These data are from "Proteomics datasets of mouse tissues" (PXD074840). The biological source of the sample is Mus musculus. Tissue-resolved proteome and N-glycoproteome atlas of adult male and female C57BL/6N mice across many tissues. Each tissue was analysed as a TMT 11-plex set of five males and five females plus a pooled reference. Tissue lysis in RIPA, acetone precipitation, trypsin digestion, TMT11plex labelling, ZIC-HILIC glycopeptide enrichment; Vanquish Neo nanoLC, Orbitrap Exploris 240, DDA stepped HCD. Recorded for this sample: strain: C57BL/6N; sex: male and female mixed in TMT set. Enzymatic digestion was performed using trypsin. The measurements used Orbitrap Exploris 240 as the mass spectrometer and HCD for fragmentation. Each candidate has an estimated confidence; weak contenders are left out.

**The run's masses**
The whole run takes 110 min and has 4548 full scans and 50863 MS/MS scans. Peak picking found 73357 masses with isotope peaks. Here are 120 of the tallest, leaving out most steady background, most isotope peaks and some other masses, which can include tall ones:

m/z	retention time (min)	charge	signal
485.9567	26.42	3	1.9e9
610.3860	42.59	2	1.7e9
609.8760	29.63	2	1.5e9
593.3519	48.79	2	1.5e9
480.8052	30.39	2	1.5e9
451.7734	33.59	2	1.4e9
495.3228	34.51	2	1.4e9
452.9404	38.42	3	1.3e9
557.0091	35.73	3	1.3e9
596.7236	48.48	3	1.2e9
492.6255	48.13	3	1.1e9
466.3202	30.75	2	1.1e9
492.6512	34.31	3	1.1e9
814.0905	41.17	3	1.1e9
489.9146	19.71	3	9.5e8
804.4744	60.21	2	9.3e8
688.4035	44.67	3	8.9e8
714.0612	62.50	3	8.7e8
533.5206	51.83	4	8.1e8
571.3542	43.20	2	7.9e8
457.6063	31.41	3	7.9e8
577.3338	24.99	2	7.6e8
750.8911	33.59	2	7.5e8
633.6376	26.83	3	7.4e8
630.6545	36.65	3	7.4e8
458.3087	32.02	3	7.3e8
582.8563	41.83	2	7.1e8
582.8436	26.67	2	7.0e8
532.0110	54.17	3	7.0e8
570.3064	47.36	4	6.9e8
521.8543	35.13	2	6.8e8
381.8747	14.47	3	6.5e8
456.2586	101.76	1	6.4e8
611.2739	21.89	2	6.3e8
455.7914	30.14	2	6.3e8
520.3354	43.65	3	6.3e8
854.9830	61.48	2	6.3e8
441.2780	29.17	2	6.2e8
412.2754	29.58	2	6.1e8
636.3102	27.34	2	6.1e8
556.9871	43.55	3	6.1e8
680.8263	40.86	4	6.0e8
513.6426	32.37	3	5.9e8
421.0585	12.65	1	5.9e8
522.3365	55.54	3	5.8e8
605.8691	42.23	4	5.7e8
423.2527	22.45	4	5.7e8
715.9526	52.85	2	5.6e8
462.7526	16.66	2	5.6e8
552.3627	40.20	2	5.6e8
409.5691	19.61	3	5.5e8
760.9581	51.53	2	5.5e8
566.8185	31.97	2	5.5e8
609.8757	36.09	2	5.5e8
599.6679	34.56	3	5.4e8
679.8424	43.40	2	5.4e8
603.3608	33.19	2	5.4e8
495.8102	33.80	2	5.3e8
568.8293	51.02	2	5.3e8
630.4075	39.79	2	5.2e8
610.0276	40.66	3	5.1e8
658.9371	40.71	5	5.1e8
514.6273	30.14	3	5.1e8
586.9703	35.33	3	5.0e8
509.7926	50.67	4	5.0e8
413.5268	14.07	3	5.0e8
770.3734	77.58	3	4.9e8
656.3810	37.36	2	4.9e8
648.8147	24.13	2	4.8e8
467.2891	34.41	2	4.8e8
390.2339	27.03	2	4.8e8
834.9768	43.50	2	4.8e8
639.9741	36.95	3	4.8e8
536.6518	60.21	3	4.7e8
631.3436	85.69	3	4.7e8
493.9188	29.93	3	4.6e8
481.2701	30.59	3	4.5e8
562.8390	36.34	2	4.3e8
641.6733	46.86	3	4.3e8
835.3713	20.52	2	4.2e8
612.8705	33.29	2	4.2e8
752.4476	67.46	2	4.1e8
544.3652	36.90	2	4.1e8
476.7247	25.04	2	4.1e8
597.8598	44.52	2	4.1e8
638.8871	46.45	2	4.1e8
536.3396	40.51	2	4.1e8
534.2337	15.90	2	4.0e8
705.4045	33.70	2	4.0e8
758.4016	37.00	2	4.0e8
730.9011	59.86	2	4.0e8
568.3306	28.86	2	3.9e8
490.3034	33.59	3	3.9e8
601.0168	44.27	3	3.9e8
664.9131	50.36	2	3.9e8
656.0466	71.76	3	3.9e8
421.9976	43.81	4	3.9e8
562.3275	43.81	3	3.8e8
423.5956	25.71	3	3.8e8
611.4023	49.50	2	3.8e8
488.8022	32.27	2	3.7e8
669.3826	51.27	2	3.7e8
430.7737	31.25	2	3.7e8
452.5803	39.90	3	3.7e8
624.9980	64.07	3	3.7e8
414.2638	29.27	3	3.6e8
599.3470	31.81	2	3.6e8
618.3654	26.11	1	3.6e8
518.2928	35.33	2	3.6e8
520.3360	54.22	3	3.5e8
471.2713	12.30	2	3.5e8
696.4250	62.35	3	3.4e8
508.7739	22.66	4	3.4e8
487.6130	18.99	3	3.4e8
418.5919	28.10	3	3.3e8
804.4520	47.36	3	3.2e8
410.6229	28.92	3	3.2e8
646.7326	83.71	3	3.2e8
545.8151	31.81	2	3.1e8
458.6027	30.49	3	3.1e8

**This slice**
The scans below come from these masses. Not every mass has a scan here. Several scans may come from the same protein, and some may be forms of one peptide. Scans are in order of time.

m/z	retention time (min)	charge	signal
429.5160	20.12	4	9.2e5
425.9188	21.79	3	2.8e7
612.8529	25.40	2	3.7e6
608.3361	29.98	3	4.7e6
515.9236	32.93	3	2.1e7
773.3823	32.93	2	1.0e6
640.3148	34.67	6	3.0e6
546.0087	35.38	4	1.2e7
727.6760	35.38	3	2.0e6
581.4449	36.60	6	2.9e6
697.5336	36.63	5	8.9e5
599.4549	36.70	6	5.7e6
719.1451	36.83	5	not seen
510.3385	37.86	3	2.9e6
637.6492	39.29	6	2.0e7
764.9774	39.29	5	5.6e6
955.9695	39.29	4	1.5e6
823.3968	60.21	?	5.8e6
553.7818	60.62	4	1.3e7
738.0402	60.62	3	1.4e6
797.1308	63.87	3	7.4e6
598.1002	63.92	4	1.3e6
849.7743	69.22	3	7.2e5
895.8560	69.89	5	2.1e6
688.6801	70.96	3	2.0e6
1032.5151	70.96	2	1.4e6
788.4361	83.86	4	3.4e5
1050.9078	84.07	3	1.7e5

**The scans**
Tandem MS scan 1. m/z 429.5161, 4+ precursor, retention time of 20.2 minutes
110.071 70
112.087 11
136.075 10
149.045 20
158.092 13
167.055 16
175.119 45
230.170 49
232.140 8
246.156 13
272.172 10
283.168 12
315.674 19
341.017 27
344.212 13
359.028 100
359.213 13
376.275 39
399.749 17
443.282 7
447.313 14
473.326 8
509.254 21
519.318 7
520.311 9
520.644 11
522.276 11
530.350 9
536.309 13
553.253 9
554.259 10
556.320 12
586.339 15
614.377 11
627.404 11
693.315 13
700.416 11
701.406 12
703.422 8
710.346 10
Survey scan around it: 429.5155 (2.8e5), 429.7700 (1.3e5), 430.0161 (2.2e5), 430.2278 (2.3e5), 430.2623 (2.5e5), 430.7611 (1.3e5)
Marked peaks: 112.09 -> Imm-R-NH3 | 230.17 -> tag ion | 315.67 -> b3²⁺ | 376.28 -> y1 | 473.33 -> y2 | 530.35 -> y3 | 536.31 -> b5-NH3²⁺ | 627.40 -> y4
Rank 1: (tmt)-REDTK(tmt)PGPK(tmt)
Confidence in the match: 90%
Close rivals: none
Protein: Protein PRRC2C (Prrc2c, Q3TLH4)

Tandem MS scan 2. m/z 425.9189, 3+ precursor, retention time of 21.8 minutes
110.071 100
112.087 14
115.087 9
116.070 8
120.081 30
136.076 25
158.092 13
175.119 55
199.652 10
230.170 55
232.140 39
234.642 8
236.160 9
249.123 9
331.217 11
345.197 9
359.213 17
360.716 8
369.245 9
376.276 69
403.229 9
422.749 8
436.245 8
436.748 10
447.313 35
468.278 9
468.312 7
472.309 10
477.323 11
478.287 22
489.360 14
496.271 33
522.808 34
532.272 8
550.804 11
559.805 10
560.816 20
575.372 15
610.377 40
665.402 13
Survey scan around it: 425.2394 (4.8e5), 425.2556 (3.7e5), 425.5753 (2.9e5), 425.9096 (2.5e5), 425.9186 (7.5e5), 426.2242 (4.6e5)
Marked peaks: 112.09 -> Imm-R-NH3 | 158.09 -> y1-NH3 | 175.12 -> y1 | 230.17 -> tag ion | 232.14 -> y2 | 345.20 -> b1 | 522.81 -> b5²⁺
Rank 1: (tmt)-DLNK(tmt)DGR
Confidence in the match: 85%
Close rivals: none
Protein: Reticulocalbin-3 (Rcn3, Q8BH97)

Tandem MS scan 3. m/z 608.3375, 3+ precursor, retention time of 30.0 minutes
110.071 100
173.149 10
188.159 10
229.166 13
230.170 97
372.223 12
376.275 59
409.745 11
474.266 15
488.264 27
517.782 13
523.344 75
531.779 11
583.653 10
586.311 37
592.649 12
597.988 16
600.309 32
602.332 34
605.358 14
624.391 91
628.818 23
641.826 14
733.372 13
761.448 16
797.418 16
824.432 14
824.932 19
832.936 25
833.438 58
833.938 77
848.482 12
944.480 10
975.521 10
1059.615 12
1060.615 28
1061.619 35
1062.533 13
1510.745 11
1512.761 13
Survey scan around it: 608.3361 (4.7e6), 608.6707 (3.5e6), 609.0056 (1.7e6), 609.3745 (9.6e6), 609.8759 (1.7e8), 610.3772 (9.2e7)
Marked peaks: 110.07 -> Imm-H | 230.17 -> tag ion | 372.22 -> y4-H2O²⁺ | 376.28 -> y1 | 488.26 -> b8²⁺ | 523.34 -> y2 | 531.78 -> b9²⁺ | 600.31 -> b10²⁺ | 602.33 -> prec-H2O³⁺ | 624.39 -> y3 | 641.83 -> b11-H2O²⁺ | 761.45 -> y4 | 848.48 -> y5 | 975.52 -> b8
Rank 1: (tmt)-GFGR(me)GGAESHTFK(tmt)
Confidence in the match: 30%
Close rivals: (tmt)-GFGRGGAE(me)SHTFK(tmt), probability 5%
The peaks do not settle the modification site.
Protein: Cysteine-rich protein 1 (Crip1, P63254), if the peptide is right

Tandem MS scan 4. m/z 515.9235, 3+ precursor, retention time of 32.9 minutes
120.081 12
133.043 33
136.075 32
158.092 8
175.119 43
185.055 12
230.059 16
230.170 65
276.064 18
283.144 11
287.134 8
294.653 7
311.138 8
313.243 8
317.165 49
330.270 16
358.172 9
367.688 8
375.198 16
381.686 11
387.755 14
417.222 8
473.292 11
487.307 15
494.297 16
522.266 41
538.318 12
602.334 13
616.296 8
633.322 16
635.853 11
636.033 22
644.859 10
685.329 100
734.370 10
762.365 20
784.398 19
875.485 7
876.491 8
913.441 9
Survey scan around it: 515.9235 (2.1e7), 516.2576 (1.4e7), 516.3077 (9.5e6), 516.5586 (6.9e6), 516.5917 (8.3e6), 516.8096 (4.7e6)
Marked peaks: 120.08 -> Imm-F | 133.04 -> a1 | 136.08 -> Imm-Y | 158.09 -> y1-NH3 | 175.12 -> y1 | 230.17 -> tag ion | 276.06 -> b2 | 283.14 -> internal YF-CO | 287.13 -> y2-NH3 | 311.14 -> internal YF | 317.17 -> b3²⁺ | 358.17 -> y3-NH3 | 375.20 -> y3 | 381.69 -> b4²⁺ | 473.29 -> internal DK(tmt) | 487.31 -> internal K(tmt)E | 522.27 -> y4 | 602.33 -> internal DK(tmt)E | 616.30 -> b3-NH3 | 633.32 -> b3 | 635.85 -> y8²⁺ | 685.33 -> y5 | 734.37 -> a4 | 762.37 -> b4 | 784.40 -> y6 | 913.44 -> y7
Rank 1: C(cam)DK(tmt)EVYFAER
Confidence in the match: 99%
Close rivals: none
Protein: Cysteine-rich protein 1 (Crip1, P63254)

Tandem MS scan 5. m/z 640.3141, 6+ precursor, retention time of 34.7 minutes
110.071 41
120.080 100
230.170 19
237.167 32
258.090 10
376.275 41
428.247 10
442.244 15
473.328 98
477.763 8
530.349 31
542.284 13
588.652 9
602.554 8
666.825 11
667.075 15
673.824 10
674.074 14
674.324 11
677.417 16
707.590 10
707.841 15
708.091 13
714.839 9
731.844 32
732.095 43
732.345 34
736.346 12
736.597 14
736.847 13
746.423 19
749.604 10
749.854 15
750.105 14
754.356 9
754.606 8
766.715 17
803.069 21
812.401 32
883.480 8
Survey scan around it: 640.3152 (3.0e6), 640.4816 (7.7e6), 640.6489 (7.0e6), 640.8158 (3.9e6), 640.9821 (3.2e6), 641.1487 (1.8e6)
Marked peaks: 110.07 -> Imm-H | 120.08 -> Imm-F | 230.17 -> tag ion | 237.17 -> y2²⁺ | 258.09 -> internal PC(cam) | 376.28 -> y1 | 442.24 -> b7²⁺ | 473.33 -> y2 | 477.76 -> b8²⁺ | 530.35 -> y3 | 542.28 -> b9²⁺ | 588.65 -> b13³⁺ | 677.42 -> y4 | 746.42 -> b6 | 766.72 -> b17³⁺ | 812.40 -> b18³⁺ | 883.48 -> b7
Rank 1: (tmt)-TLTSGGHAEHEGK(tmt)PYC(cam)NHPC(cam)YSAM(ox)FGPK(tmt)
Confidence in the match: 90%
Close rivals: none
Protein: Cysteine-rich protein 1 (Crip1, P63254)

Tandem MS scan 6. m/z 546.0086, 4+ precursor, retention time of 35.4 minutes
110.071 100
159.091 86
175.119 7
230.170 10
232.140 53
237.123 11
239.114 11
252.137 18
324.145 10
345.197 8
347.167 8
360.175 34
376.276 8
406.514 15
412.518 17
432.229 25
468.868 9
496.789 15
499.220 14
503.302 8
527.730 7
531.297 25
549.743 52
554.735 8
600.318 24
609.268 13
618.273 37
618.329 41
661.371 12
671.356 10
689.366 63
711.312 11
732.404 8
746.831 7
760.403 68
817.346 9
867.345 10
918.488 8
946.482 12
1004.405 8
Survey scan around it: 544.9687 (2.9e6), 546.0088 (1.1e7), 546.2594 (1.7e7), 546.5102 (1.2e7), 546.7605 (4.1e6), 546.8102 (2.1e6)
Marked peaks: 110.07 -> Imm-H | 159.09 -> Imm-W | 175.12 -> y1 | 230.17 -> tag ion | 232.14 -> y2 | 239.11 -> internal HT | 252.14 -> y4²⁺ | 324.15 -> internal WH | 345.20 -> b1 | 347.17 -> y3 | 360.18 -> y6²⁺ | 412.52 -> y10³⁺ | 432.23 -> b2 | 499.22 -> y8²⁺ | 503.30 -> a3 | 531.30 -> b3 | 549.74 -> y9²⁺ | 600.32 -> b4-H2O | 609.27 -> y10-H2O²⁺ | 618.27 -> y10²⁺ | 618.33 -> b4 | 661.37 -> a5 | 671.36 -> b5-H2O | 689.37 -> b5 | 711.31 -> y11²⁺ | 732.40 -> a6 | 746.83 -> y12²⁺ | 760.40 -> b6 | 817.35 -> y7-NH3 | 918.49 -> a7 | 946.48 -> b7
Rank 1: (tmt)-DSVSAAWHTYDTDRDGR
Confidence in the match: 99%
Close rivals: none
Protein: Reticulocalbin-3 (Rcn3, Q8BH97)

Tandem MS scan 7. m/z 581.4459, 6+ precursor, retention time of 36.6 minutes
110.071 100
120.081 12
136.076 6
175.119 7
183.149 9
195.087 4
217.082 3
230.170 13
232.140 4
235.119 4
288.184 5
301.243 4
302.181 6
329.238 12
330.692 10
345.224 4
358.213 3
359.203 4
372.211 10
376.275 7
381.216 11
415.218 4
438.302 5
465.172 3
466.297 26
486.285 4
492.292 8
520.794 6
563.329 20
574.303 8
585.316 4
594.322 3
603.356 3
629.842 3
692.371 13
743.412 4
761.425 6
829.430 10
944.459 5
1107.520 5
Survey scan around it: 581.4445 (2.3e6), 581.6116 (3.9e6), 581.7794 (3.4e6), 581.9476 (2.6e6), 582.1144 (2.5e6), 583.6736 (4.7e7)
Marked peaks: 110.07 -> Imm-H | 120.08 -> Imm-F | 136.08 -> Imm-Y | 175.12 -> y1 | 195.09 -> internal HG | 217.08 -> internal SE | 230.17 -> tag ion | 232.14 -> y2 | 235.12 -> internal PH | 301.24 -> a1 | 302.18 -> b3²⁺ | 329.24 -> b1 | 330.69 -> b4²⁺ | 345.22 -> y3 | 372.21 -> b5-H2O²⁺ | 381.22 -> b5²⁺ | 415.22 -> y7²⁺ | 438.30 -> a2 | 465.17 -> internal PHDD | 466.30 -> b2 | 486.29 -> b7²⁺ | 492.29 -> y4 | 520.79 -> b8-H2O²⁺ | 563.33 -> y5 | 585.32 -> b9-H2O²⁺ | 594.32 -> b9²⁺ | 603.36 -> b3 | 629.84 -> b10²⁺ | 692.37 -> y6 | 743.41 -> b5-H2O | 761.43 -> b5 | 829.43 -> y7 | 944.46 -> y8 | 1107.52 -> y9
Rank 1: (tmt)-VHHGTPLSEAPHDDAHGNFQYDHEAFLGR
Confidence in the match: 99%
Close rivals: none
Protein: Reticulocalbin-3 (Rcn3, Q8BH97)

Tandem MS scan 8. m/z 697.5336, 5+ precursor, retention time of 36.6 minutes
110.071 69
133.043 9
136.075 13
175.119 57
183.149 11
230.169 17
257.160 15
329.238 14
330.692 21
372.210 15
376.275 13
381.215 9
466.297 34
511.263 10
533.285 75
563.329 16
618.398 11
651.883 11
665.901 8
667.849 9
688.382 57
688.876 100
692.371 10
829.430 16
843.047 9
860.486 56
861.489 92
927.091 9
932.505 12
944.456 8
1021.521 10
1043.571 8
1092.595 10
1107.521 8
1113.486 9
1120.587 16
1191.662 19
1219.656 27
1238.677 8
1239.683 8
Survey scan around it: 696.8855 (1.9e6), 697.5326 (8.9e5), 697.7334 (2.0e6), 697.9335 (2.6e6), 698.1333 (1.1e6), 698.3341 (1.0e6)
The same neutral mass as scan 7, in a different charge state and at about the same time. The peaks in common include that scan's b4²⁺, b5²⁺, y1, y5, y6, y7, y8 and y9.
Marked peaks: 110.07 -> Imm-H | 136.08 -> Imm-Y | 175.12 -> y1 | 230.17 -> tag ion | 329.24 -> b1 | 330.69 -> b4²⁺ | 372.21 -> b5-H2O²⁺ | 381.22 -> b5²⁺ | 466.30 -> b2 | 563.33 -> y5 | 692.37 -> y6 | 829.43 -> y7 | 944.46 -> y8 | 1107.52 -> y9 | 1113.49 -> y19²⁺
Rank 1: (tmt)-VHHGTPLSEAPHDDAHGNFQYDHEAFLGR
Confidence in the match: 90%
Close rivals: none
Protein: Reticulocalbin-3 (Rcn3, Q8BH97)

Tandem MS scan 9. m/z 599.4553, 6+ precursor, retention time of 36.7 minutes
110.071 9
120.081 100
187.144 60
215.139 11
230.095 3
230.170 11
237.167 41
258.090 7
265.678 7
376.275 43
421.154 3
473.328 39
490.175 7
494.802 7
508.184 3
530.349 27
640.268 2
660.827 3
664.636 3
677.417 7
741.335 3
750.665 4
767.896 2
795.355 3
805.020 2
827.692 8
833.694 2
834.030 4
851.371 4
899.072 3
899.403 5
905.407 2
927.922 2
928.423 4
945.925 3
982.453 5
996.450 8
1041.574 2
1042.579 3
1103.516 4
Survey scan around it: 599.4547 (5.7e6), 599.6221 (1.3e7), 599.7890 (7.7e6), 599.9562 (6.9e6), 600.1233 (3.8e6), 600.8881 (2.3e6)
Compared with scan 5, the neutral mass is about 245.15 Da lighter. Recurring here: scan 5's y1, y2, y2²⁺, y3 and y4.
Marked peaks: 110.07 -> Imm-H | 120.08 -> Imm-F | 187.14 -> a2 | 215.14 -> b2 | 230.10 -> internal PC(cam)-CO | 230.17 -> tag ion | 237.17 -> y2²⁺ | 258.09 -> internal PC(cam) | 265.68 -> y3²⁺ | 376.28 -> y1 | 421.15 -> internal PYC(cam) | 473.33 -> y2 | 508.18 -> internal PC(cam)YS | 530.35 -> y3 | 677.42 -> y4 | 767.90 -> b13²⁺ | 899.40 -> y13²⁺ | 1103.52 -> b18²⁺
Rank 1: TLTSGGHAEHEGK(tmt)PYC(cam)NHPC(cam)YSAMFGPK(tmt)
Confidence in the match: 90%
Close rivals: none
Protein: Cysteine-rich protein 1 (Crip1, P63254)

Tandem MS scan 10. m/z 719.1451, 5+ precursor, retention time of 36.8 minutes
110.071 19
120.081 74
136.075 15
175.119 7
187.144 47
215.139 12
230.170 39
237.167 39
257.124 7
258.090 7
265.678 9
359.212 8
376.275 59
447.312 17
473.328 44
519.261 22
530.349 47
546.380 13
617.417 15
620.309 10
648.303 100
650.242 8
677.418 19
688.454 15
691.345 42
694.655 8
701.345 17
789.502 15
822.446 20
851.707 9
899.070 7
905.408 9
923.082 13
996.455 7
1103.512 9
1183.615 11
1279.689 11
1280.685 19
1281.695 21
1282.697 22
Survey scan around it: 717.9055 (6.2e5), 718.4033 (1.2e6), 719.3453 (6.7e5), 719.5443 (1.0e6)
Same neutral mass as scan 9, at another charge and at about the same time. The peaks in common include that scan's b2, b18²⁺, y1, y2, y2²⁺, y3, y3²⁺ and y4.
Marked peaks: 110.07 -> Imm-H | 120.08 -> Imm-F | 136.08 -> Imm-Y | 187.14 -> a2 | 215.14 -> b2 | 230.17 -> tag ion | 237.17 -> y2²⁺ | 258.09 -> internal PC(cam) | 265.68 -> y3²⁺ | 376.28 -> y1 | 473.33 -> y2 | 530.35 -> y3 | 677.42 -> y4 | 1103.51 -> b18²⁺
Rank 1: TLTSGGHAEHEGK(tmt)PYC(cam)NHPC(cam)YSAMFGPK(tmt)
Confidence in the match: 60%
Close rivals: none
Protein: Cysteine-rich protein 1 (Crip1, P63254), if the peptide is right

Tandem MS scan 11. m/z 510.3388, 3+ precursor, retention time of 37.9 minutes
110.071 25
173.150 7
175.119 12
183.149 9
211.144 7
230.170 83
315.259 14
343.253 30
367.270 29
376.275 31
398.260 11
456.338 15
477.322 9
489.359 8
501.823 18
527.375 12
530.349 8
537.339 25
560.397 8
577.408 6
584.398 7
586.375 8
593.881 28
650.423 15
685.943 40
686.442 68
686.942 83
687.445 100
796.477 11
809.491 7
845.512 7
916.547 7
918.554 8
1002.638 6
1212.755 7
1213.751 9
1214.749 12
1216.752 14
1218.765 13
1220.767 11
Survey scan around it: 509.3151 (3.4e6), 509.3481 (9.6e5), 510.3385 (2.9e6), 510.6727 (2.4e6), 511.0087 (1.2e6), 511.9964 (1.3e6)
Marked peaks: 230.17 -> tag ion | 315.26 -> a1 | 343.25 -> b1 | 367.27 -> y2²⁺ | 376.28 -> y1 | 456.34 -> b2 | 501.82 -> y5²⁺ | 527.38 -> b3 | 537.34 -> y6²⁺ | 584.40 -> b4 | 593.88 -> y7²⁺ | 796.48 -> b6 | 1002.64 -> y5
Rank 1: (tmt)-LIAGPDK(tmt)K(tmt)
Confidence in the match: 99%
Close rivals: none
Protein: Nicotinate phosphoribosyltransferase (Naprt, Q8CC86)

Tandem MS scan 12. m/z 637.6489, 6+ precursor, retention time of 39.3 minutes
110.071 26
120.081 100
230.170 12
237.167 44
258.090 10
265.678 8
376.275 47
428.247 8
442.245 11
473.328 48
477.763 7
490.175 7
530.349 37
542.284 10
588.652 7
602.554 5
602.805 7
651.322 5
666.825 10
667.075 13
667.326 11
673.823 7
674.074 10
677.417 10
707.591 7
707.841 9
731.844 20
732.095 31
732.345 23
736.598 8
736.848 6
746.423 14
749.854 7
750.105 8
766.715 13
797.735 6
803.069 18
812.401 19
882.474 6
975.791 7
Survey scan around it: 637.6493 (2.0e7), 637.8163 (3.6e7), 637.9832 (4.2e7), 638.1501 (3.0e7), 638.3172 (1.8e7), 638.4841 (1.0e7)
Compared with scan 9, this peptide measures about 229.16 Da heavier. Recurring here: that scan's y1, y2, y2²⁺, y3, y3²⁺ and y4. Moved by the same mass, divided by the ion's charge: scan 9's b13²⁺ to 882.47.
Marked peaks: 110.07 -> Imm-H | 120.08 -> Imm-F | 230.17 -> tag ion | 237.17 -> y2²⁺ | 258.09 -> internal PC(cam) | 265.68 -> y3²⁺ | 376.28 -> y1 | 442.25 -> b7²⁺ | 473.33 -> y2 | 477.76 -> b8²⁺ | 530.35 -> y3 | 542.28 -> b9²⁺ | 588.65 -> b13³⁺ | 677.42 -> y4 | 746.42 -> b6 | 766.72 -> b17³⁺ | 812.40 -> b18³⁺ | 882.47 -> b13²⁺
Rank 1: (tmt)-TLTSGGHAEHEGK(tmt)PYC(cam)NHPC(cam)YSAMFGPK(tmt)
Confidence in the match: 90%
Close rivals: none
Protein: Cysteine-rich protein 1 (Crip1, P63254)

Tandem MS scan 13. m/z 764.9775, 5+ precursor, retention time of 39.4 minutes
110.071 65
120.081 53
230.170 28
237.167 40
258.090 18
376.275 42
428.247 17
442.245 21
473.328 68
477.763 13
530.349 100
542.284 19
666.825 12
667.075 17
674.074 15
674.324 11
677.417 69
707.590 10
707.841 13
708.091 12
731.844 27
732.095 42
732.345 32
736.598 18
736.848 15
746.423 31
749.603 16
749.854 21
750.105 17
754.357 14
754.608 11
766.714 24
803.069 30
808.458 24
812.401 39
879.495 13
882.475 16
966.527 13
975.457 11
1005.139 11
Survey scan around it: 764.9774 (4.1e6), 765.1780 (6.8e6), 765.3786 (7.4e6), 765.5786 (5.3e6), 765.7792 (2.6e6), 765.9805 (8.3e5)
Same neutral mass as scan 12, at another charge and at about the same time. Shared peaks include that scan's b13²⁺, b17³⁺, b18³⁺, y1, y2, y2²⁺, y3 and y4.
Marked peaks: 110.07 -> Imm-H | 120.08 -> Imm-F | 230.17 -> tag ion | 237.17 -> y2²⁺ | 258.09 -> internal PC(cam) | 376.28 -> y1 | 442.25 -> b7²⁺ | 473.33 -> y2 | 477.76 -> b8²⁺ | 530.35 -> y3 | 542.28 -> b9²⁺ | 677.42 -> y4 | 746.42 -> b6 | 766.71 -> b17³⁺ | 808.46 -> y5 | 812.40 -> b18³⁺ | 879.50 -> y6 | 882.48 -> b13²⁺ | 966.53 -> y7 | 1005.14 -> b23³⁺
Rank 1: (tmt)-TLTSGGHAEHEGK(tmt)PYC(cam)NHPC(cam)YSAMFGPK(tmt)
Confidence in the match: 99%
Close rivals: none
Protein: Cysteine-rich protein 1 (Crip1, P63254)

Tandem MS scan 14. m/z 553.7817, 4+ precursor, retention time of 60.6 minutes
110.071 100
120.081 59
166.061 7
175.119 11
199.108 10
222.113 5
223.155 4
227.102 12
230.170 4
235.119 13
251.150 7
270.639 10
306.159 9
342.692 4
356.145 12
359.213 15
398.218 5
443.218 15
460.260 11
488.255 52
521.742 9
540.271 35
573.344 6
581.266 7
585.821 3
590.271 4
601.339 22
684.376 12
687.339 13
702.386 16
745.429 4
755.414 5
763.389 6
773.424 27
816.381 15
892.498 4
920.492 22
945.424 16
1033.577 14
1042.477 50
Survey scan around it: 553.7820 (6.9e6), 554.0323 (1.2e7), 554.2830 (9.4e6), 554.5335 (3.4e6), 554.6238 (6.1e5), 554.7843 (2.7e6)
Marked peaks: 110.07 -> Imm-H | 120.08 -> Imm-F | 175.12 -> y1 | 199.11 -> internal PE-CO | 222.11 -> y3²⁺ | 223.16 -> internal LH-CO | 227.10 -> internal PE | 230.17 -> tag ion | 235.12 -> internal HP | 251.15 -> internal LH | 270.64 -> y4²⁺ | 306.16 -> y2 | 356.15 -> internal PEE | 359.21 -> b1 | 398.22 -> internal FLH | 443.22 -> y3 | 460.26 -> a2 | 488.26 -> b2 | 521.74 -> y8²⁺ | 540.27 -> y4 | 573.34 -> a3 | 581.27 -> y9-H2O²⁺ | 585.82 -> b8²⁺ | 590.27 -> y9²⁺ | 601.34 -> b3 | 684.38 -> b4-H2O | 687.34 -> y5 | 702.39 -> b4 | 745.43 -> a5 | 755.41 -> b5-H2O | 763.39 -> b11²⁺ | 773.42 -> b5 | 816.38 -> y6 | 892.50 -> a6 | 920.49 -> b6 | 945.42 -> y7 | 1033.58 -> b7 | 1042.48 -> y8
Rank 1: (tmt)-EELTAFLHPEEFPHMR
Confidence in the match: 99%
Close rivals: none
Protein: Reticulocalbin-3 (Rcn3, Q8BH97)

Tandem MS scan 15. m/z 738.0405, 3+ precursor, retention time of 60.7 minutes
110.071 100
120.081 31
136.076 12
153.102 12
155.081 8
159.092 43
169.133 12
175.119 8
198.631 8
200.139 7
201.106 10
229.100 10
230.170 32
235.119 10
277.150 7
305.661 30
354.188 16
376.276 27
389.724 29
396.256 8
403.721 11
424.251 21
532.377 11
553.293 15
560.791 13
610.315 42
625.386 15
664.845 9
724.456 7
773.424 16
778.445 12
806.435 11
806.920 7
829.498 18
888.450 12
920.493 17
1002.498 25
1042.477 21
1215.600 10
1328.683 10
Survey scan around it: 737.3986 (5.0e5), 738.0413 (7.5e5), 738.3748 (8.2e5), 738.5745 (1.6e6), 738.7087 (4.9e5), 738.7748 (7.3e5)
Same neutral mass as scan 14, in a different charge state and at about the same time. The peaks in common include scan 14's b5, b6, y1 and y8.
Marked peaks: 110.07 -> Imm-H | 120.08 -> Imm-F | 175.12 -> y1 | 230.17 -> tag ion | 773.42 -> b5 | 920.49 -> b6 | 1042.48 -> y8
Rank 1: (tmt)-EELTAFLHPEEFPHMR
Confidence in the match: 90%
Close rivals: none
Protein: Reticulocalbin-3 (Rcn3, Q8BH97)

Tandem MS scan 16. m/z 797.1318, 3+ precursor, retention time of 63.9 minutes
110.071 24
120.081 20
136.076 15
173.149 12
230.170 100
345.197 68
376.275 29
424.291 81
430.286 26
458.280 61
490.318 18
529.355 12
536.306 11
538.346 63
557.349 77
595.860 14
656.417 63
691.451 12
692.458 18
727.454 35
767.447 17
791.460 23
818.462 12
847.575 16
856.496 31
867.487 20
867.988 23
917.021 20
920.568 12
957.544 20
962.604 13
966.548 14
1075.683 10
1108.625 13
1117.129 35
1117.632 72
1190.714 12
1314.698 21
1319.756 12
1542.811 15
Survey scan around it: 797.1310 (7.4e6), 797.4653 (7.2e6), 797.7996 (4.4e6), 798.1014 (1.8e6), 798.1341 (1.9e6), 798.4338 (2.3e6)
Marked peaks: 230.17 -> tag ion | 345.20 -> b1 | 376.28 -> y1 | 424.29 -> y3²⁺ | 430.29 -> a2 | 458.28 -> b2 | 490.32 -> y2 | 529.36 -> a3 | 538.35 -> y5²⁺ | 557.35 -> b3 | 595.86 -> y6²⁺ | 656.42 -> b4 | 727.45 -> b5 | 767.45 -> y9²⁺ | 791.46 -> prec-NH3³⁺ | 847.58 -> y3 | 856.50 -> b6 | 867.49 -> y11²⁺ | 867.99 -> y11²⁺ 13C | 917.02 -> y12²⁺ | 957.54 -> b7 | 962.60 -> y4 | 966.55 -> y13²⁺ | 1075.68 -> y5 | 1190.71 -> y6 | 1314.70 -> b10 | 1319.76 -> y7 | 1542.81 -> b12
Rank 1: (tmt)-DIVVAETLEDLDK(tmt)NK(tmt)
Confidence in the match: 99%
Close rivals: none
Protein: Reticulocalbin-3 (Rcn3, Q8BH97)

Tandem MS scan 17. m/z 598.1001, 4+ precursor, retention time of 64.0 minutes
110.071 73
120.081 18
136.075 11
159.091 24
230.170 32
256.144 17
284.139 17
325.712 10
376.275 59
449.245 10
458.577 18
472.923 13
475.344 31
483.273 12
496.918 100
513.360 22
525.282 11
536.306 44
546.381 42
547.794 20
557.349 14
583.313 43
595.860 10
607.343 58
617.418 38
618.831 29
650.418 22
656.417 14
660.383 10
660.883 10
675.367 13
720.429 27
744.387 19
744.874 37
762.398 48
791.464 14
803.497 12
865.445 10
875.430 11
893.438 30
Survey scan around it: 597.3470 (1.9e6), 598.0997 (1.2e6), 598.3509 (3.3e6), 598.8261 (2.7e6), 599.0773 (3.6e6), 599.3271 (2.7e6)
Same neutral mass as scan 16, at another charge and at about the same time. Recurring here: that scan's b3, b4, y1 and y6²⁺.
Marked peaks: 230.17 -> tag ion | 376.28 -> y1 | 557.35 -> b3 | 595.86 -> y6²⁺ | 656.42 -> b4 | 660.38 -> y7²⁺ | 660.88 -> y7²⁺ 13C
Rank 1: (tmt)-DIVVAETLEDLDK(tmt)NK(tmt)
Confidence in the match: 90%
Close rivals: none
Protein: Reticulocalbin-3 (Rcn3, Q8BH97)

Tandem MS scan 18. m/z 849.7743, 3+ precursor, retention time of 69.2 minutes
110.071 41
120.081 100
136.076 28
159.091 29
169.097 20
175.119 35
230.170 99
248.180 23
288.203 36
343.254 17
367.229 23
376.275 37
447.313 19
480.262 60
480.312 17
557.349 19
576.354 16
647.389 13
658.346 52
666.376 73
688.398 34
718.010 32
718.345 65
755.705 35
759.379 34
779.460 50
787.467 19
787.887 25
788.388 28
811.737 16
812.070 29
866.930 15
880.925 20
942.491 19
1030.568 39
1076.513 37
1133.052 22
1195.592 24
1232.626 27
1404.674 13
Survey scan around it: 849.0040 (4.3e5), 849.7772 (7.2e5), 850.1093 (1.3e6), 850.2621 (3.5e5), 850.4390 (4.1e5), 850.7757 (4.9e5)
Marked peaks: 159.09 -> Imm-W | 175.12 -> y1 | 230.17 -> tag ion | 288.20 -> y2 | 343.25 -> b1 | 480.26 -> b6²⁺ | 557.35 -> b3 | 658.35 -> b10²⁺ | 688.40 -> y6 | 759.38 -> b12²⁺ | 787.47 -> y7 | 787.89 -> b13²⁺ | 788.39 -> b13²⁺ 13C | 880.93 -> b14²⁺ | 942.49 -> b6-NH3 | 1030.57 -> y9 | 1232.63 -> y11 | 1404.67 -> y13
Rank 1: (tmt)-IVDRMDLAGDSDGWVSLAELR
Confidence in the match: 99%
Close rivals: none
Protein: Reticulocalbin-3 (Rcn3, Q8BH97)

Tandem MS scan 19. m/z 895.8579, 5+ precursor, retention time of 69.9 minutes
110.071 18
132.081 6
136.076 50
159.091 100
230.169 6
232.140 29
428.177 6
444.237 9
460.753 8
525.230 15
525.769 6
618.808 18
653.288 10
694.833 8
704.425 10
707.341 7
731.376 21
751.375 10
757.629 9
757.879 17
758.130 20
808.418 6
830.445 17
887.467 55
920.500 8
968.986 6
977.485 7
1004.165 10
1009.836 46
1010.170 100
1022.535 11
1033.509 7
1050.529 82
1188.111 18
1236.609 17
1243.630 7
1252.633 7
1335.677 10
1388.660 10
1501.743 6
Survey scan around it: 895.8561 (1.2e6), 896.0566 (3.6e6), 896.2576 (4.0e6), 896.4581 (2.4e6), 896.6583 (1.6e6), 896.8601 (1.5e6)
Marked peaks: 110.07 -> Imm-H | 136.08 -> Imm-Y | 159.09 -> Imm-W | 230.17 -> tag ion | 232.14 -> y2 | 428.18 -> internal PSQD | 460.75 -> y6²⁺ | 525.23 -> internal PPSQD | 653.29 -> internal PPSQDQ | 694.83 -> y10²⁺ | 704.43 -> y4 | 731.38 -> b5 | 751.38 -> y11²⁺ | 830.45 -> b6 | 887.47 -> b7 | 920.50 -> y6 | 968.99 -> y15²⁺ | 977.49 -> y24³⁺ | 1009.84 -> y25³⁺ | 1010.17 -> y25³⁺ 13C | 1022.54 -> a8 | 1033.51 -> y16²⁺ | 1050.53 -> b8 | 1188.11 -> y19²⁺ | 1236.61 -> b9 | 1243.63 -> y20-NH3²⁺ | 1335.68 -> b10 | 1388.66 -> y10 | 1501.74 -> y11
Rank 1: (tmt)-LDGSEVGYWVLPPSQDQPLVEANHLLHESDTDK(tmt)DGR
Confidence in the match: 90%
Close rivals: none
Protein: Reticulocalbin-3 (Rcn3, Q8BH97)

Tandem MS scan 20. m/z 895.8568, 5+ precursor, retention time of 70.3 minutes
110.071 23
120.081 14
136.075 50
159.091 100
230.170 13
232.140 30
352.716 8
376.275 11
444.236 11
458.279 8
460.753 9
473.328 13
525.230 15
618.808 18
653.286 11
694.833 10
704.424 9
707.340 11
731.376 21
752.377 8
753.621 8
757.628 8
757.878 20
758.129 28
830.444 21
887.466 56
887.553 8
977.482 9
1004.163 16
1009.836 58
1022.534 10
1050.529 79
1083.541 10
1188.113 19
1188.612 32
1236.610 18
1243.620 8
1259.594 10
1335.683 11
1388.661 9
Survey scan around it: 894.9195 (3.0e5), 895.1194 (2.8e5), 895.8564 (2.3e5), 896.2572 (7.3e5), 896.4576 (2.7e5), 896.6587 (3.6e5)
The same precursor as scan 19 and at about the same time. Recurring here: that scan's y2, y4, y6²⁺, y10, y10²⁺, y19²⁺, y24³⁺ and y25³⁺.
Marked peaks: 110.07 -> Imm-H | 136.08 -> Imm-Y | 159.09 -> Imm-W | 230.17 -> tag ion | 232.14 -> y2 | 352.72 -> y4²⁺ | 458.28 -> b2 | 460.75 -> y6²⁺ | 525.23 -> internal PPSQD | 653.29 -> internal PPSQDQ | 694.83 -> y10²⁺ | 704.42 -> y4 | 731.38 -> b5 | 830.44 -> b6 | 887.47 -> b7 | 977.48 -> y24³⁺ | 1009.84 -> y25³⁺ | 1022.53 -> a8 | 1050.53 -> b8 | 1188.11 -> y19²⁺ | 1188.61 -> y19²⁺ 13C | 1236.61 -> b9 | 1243.62 -> y20-NH3²⁺ | 1335.68 -> b10 | 1388.66 -> y10
Rank 1: (tmt)-LDGSEVGYWVLPPSQDQPLVEANHLLHESDTDK(tmt)DGR
Confidence in the match: 90%
Close rivals: none
Protein: Reticulocalbin-3 (Rcn3, Q8BH97)

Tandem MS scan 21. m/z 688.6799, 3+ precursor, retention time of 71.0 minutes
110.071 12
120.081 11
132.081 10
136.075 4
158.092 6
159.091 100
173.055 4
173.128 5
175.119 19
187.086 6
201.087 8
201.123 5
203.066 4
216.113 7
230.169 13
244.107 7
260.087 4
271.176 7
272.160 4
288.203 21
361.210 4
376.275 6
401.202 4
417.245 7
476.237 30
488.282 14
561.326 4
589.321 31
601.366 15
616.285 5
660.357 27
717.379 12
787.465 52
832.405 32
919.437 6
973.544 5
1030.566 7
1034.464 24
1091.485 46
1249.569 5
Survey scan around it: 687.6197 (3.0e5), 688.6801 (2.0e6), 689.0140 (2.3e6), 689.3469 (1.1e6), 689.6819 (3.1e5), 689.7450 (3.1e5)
Compared with scan 18, this peptide measures about 483.28 Da lighter. Shared peaks include that scan's y1, y2, y7 and y9.
Marked peaks: 158.09 -> y1-NH3 | 159.09 -> Imm-W | 173.06 -> internal GD | 173.13 -> internal SL-CO | 175.12 -> y1 | 201.09 -> internal AE | 201.12 -> internal SL | 203.07 -> internal DS | 216.11 -> internal GW-CO | 230.17 -> tag ion | 244.11 -> internal GW | 260.09 -> internal GDS | 271.18 -> y2-NH3 | 272.16 -> internal SLA | 288.20 -> y2 | 361.21 -> b1 | 401.20 -> internal SLAE | 417.25 -> y3 | 476.24 -> b2 | 488.28 -> y4 | 561.33 -> a3 | 589.32 -> b3 | 601.37 -> y5 | 660.36 -> b4 | 717.38 -> b5 | 787.47 -> y7 | 832.41 -> b6 | 919.44 -> b7 | 973.54 -> y8 | 1030.57 -> y9 | 1034.46 -> b8 | 1091.49 -> b9
Rank 1: (tmt)-MDLAGDSDGWVSLAELR
Confidence in the match: 99%
Close rivals: none
Protein: Reticulocalbin-3 (Rcn3, Q8BH97)

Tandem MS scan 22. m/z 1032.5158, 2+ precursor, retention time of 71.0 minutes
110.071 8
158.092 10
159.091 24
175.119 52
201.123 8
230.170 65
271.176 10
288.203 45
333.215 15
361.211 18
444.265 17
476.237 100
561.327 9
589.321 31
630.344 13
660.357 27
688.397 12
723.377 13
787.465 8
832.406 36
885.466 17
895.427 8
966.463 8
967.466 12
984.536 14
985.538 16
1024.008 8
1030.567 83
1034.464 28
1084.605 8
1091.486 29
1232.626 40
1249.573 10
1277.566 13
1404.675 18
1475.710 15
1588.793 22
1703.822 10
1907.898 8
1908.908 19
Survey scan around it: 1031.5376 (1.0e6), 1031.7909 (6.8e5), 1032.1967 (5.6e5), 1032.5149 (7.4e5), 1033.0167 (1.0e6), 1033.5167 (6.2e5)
Same neutral mass as scan 21, in a different charge state and at about the same time. Recurring here: scan 21's b4, b6, b8, b9, y1, y2, y7 and y9.
Marked peaks: 158.09 -> y1-NH3 | 159.09 -> Imm-W | 175.12 -> y1 | 201.12 -> internal SL | 230.17 -> tag ion | 271.18 -> y2-NH3 | 288.20 -> y2 | 333.22 -> a1 | 361.21 -> b1 | 476.24 -> b2 | 561.33 -> a3 | 589.32 -> b3 | 660.36 -> b4 | 688.40 -> y6 | 787.47 -> y7 | 832.41 -> b6 | 1024.01 -> prec-NH3²⁺ | 1030.57 -> y9 | 1034.46 -> b8 | 1091.49 -> b9 | 1232.63 -> y11 | 1249.57 -> a10 | 1277.57 -> b10 | 1404.68 -> y13 | 1475.71 -> y14 | 1588.79 -> y15 | 1703.82 -> y16
Rank 1: (tmt)-MDLAGDSDGWVSLAELR
Confidence in the match: 99%
Close rivals: none
Protein: Reticulocalbin-3 (Rcn3, Q8BH97)

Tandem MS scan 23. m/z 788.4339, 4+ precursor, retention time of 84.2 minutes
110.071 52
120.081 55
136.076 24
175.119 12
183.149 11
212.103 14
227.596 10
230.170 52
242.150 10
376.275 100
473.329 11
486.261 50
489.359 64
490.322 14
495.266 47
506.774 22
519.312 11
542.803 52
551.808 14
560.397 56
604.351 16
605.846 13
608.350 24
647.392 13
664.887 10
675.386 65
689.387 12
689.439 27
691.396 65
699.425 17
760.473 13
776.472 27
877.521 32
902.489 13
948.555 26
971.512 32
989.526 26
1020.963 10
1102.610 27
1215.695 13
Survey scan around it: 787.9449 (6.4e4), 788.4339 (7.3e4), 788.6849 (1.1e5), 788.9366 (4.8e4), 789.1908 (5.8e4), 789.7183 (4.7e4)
Marked peaks: 120.08 -> Imm-F | 212.10 -> internal NP | 230.17 -> tag ion | 376.28 -> y1 | 489.36 -> y2 | 490.32 -> b2 | 560.40 -> y3 | 689.44 -> y4 | 691.40 -> b4 | 776.47 -> y5 | 877.52 -> y6 | 902.49 -> b6 | 948.56 -> y7 | 971.51 -> b7-H2O | 989.53 -> b7 | 1102.61 -> b8 | 1215.70 -> b9
Rank 1: (tmt)-FISNPNSIILAVTAANTDMATSEALK(tmt)
Confidence in the match: 99%
Close rivals: none
Protein: Dynamin-1-like protein (Dnm1l, Q8K1M6)

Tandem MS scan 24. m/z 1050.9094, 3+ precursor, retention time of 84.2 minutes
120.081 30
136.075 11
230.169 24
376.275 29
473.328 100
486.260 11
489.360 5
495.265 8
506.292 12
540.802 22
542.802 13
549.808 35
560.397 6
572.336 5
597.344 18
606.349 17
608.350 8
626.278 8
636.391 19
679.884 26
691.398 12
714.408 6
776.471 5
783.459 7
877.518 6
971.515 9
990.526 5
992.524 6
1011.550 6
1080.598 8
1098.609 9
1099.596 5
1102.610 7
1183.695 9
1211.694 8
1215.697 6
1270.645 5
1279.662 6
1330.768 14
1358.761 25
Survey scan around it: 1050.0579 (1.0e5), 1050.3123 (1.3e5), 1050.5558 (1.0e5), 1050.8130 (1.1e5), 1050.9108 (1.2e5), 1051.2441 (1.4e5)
Same neutral mass as scan 23, at another charge and at about the same time. Recurring here: that scan's b4, b8, b9, y1, y2, y3, y5 and y6.
Marked peaks: 120.08 -> Imm-F | 230.17 -> tag ion | 376.28 -> y1 | 489.36 -> y2 | 560.40 -> y3 | 691.40 -> b4 | 776.47 -> y5 | 877.52 -> y6 | 971.52 -> b7-H2O | 1102.61 -> b8 | 1215.70 -> b9
Rank 1: (tmt)-FISNPNSIILAVTAANTDMATSEALK(tmt)
Confidence in the match: 90%
Close rivals: none
Protein: Dynamin-1-like protein (Dnm1l, Q8K1M6)

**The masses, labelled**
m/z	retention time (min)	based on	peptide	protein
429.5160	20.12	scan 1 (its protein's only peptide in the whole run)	(tmt)-REDTK(tmt)PGPK(tmt)	Prrc2c (rests on one peptide)
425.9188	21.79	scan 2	(tmt)-DLNK(tmt)DGR	Rcn3
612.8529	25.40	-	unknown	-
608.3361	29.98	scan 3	(tmt)-GFGR(me)GGAESHTFK(tmt) (only a guess)	Crip1, if the peptide is right
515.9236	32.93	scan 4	C(cam)DK(tmt)EVYFAER	Crip1
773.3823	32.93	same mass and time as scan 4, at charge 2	C(cam)DK(tmt)EVYFAER	Crip1
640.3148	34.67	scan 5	(tmt)-TLTSGGHAEHEGK(tmt)PYC(cam)NHPC(cam)YSAM(ox)FGPK(tmt)	Crip1
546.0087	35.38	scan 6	(tmt)-DSVSAAWHTYDTDRDGR	Rcn3
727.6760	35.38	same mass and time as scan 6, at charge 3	(tmt)-DSVSAAWHTYDTDRDGR	Rcn3
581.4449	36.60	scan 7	(tmt)-VHHGTPLSEAPHDDAHGNFQYDHEAFLGR	Rcn3
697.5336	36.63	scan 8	(tmt)-VHHGTPLSEAPHDDAHGNFQYDHEAFLGR	Rcn3
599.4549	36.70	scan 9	TLTSGGHAEHEGK(tmt)PYC(cam)NHPC(cam)YSAMFGPK(tmt)	Crip1
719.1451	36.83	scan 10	TLTSGGHAEHEGK(tmt)PYC(cam)NHPC(cam)YSAMFGPK(tmt) (uncertain)	Crip1, if the peptide is right
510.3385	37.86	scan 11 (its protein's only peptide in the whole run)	(tmt)-LIAGPDK(tmt)K(tmt)	Naprt (rests on one peptide)
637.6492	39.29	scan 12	(tmt)-TLTSGGHAEHEGK(tmt)PYC(cam)NHPC(cam)YSAMFGPK(tmt)	Crip1
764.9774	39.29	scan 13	(tmt)-TLTSGGHAEHEGK(tmt)PYC(cam)NHPC(cam)YSAMFGPK(tmt)	Crip1
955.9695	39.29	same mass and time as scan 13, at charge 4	(tmt)-TLTSGGHAEHEGK(tmt)PYC(cam)NHPC(cam)YSAMFGPK(tmt)	Crip1
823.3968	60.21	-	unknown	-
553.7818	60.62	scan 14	(tmt)-EELTAFLHPEEFPHMR	Rcn3
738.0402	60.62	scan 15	(tmt)-EELTAFLHPEEFPHMR	Rcn3
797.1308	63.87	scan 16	(tmt)-DIVVAETLEDLDK(tmt)NK(tmt)	Rcn3
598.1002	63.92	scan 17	(tmt)-DIVVAETLEDLDK(tmt)NK(tmt)	Rcn3
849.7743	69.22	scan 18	(tmt)-IVDRMDLAGDSDGWVSLAELR	Rcn3
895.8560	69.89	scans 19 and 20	(tmt)-LDGSEVGYWVLPPSQDQPLVEANHLLHESDTDK(tmt)DGR	Rcn3
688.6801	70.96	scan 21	(tmt)-MDLAGDSDGWVSLAELR	Rcn3
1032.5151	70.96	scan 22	(tmt)-MDLAGDSDGWVSLAELR	Rcn3
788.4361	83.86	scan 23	(tmt)-FISNPNSIILAVTAANTDMATSEALK(tmt)	Dnm1l
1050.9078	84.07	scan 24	(tmt)-FISNPNSIILAVTAANTDMATSEALK(tmt)	Dnm1l

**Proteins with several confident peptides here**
- Scans 2, 6, 7, 8, 14, 15, 16, 17, 18, 19, 20, 21 and 22: 8 peptides of Reticulocalbin-3 (Rcn3, Q8BH97). These scans cover residues 34-62, 83-103, 116-132, 186-216 and 254-296 of its 328 residues.
- Scans 4, 5, 9, 12 and 13: 2 peptides of Cysteine-rich protein 1 (Crip1, P63254). These scans cover residues 7-16 and 37-64 of its 77 residues. Scans 3 and 10 may belong here too.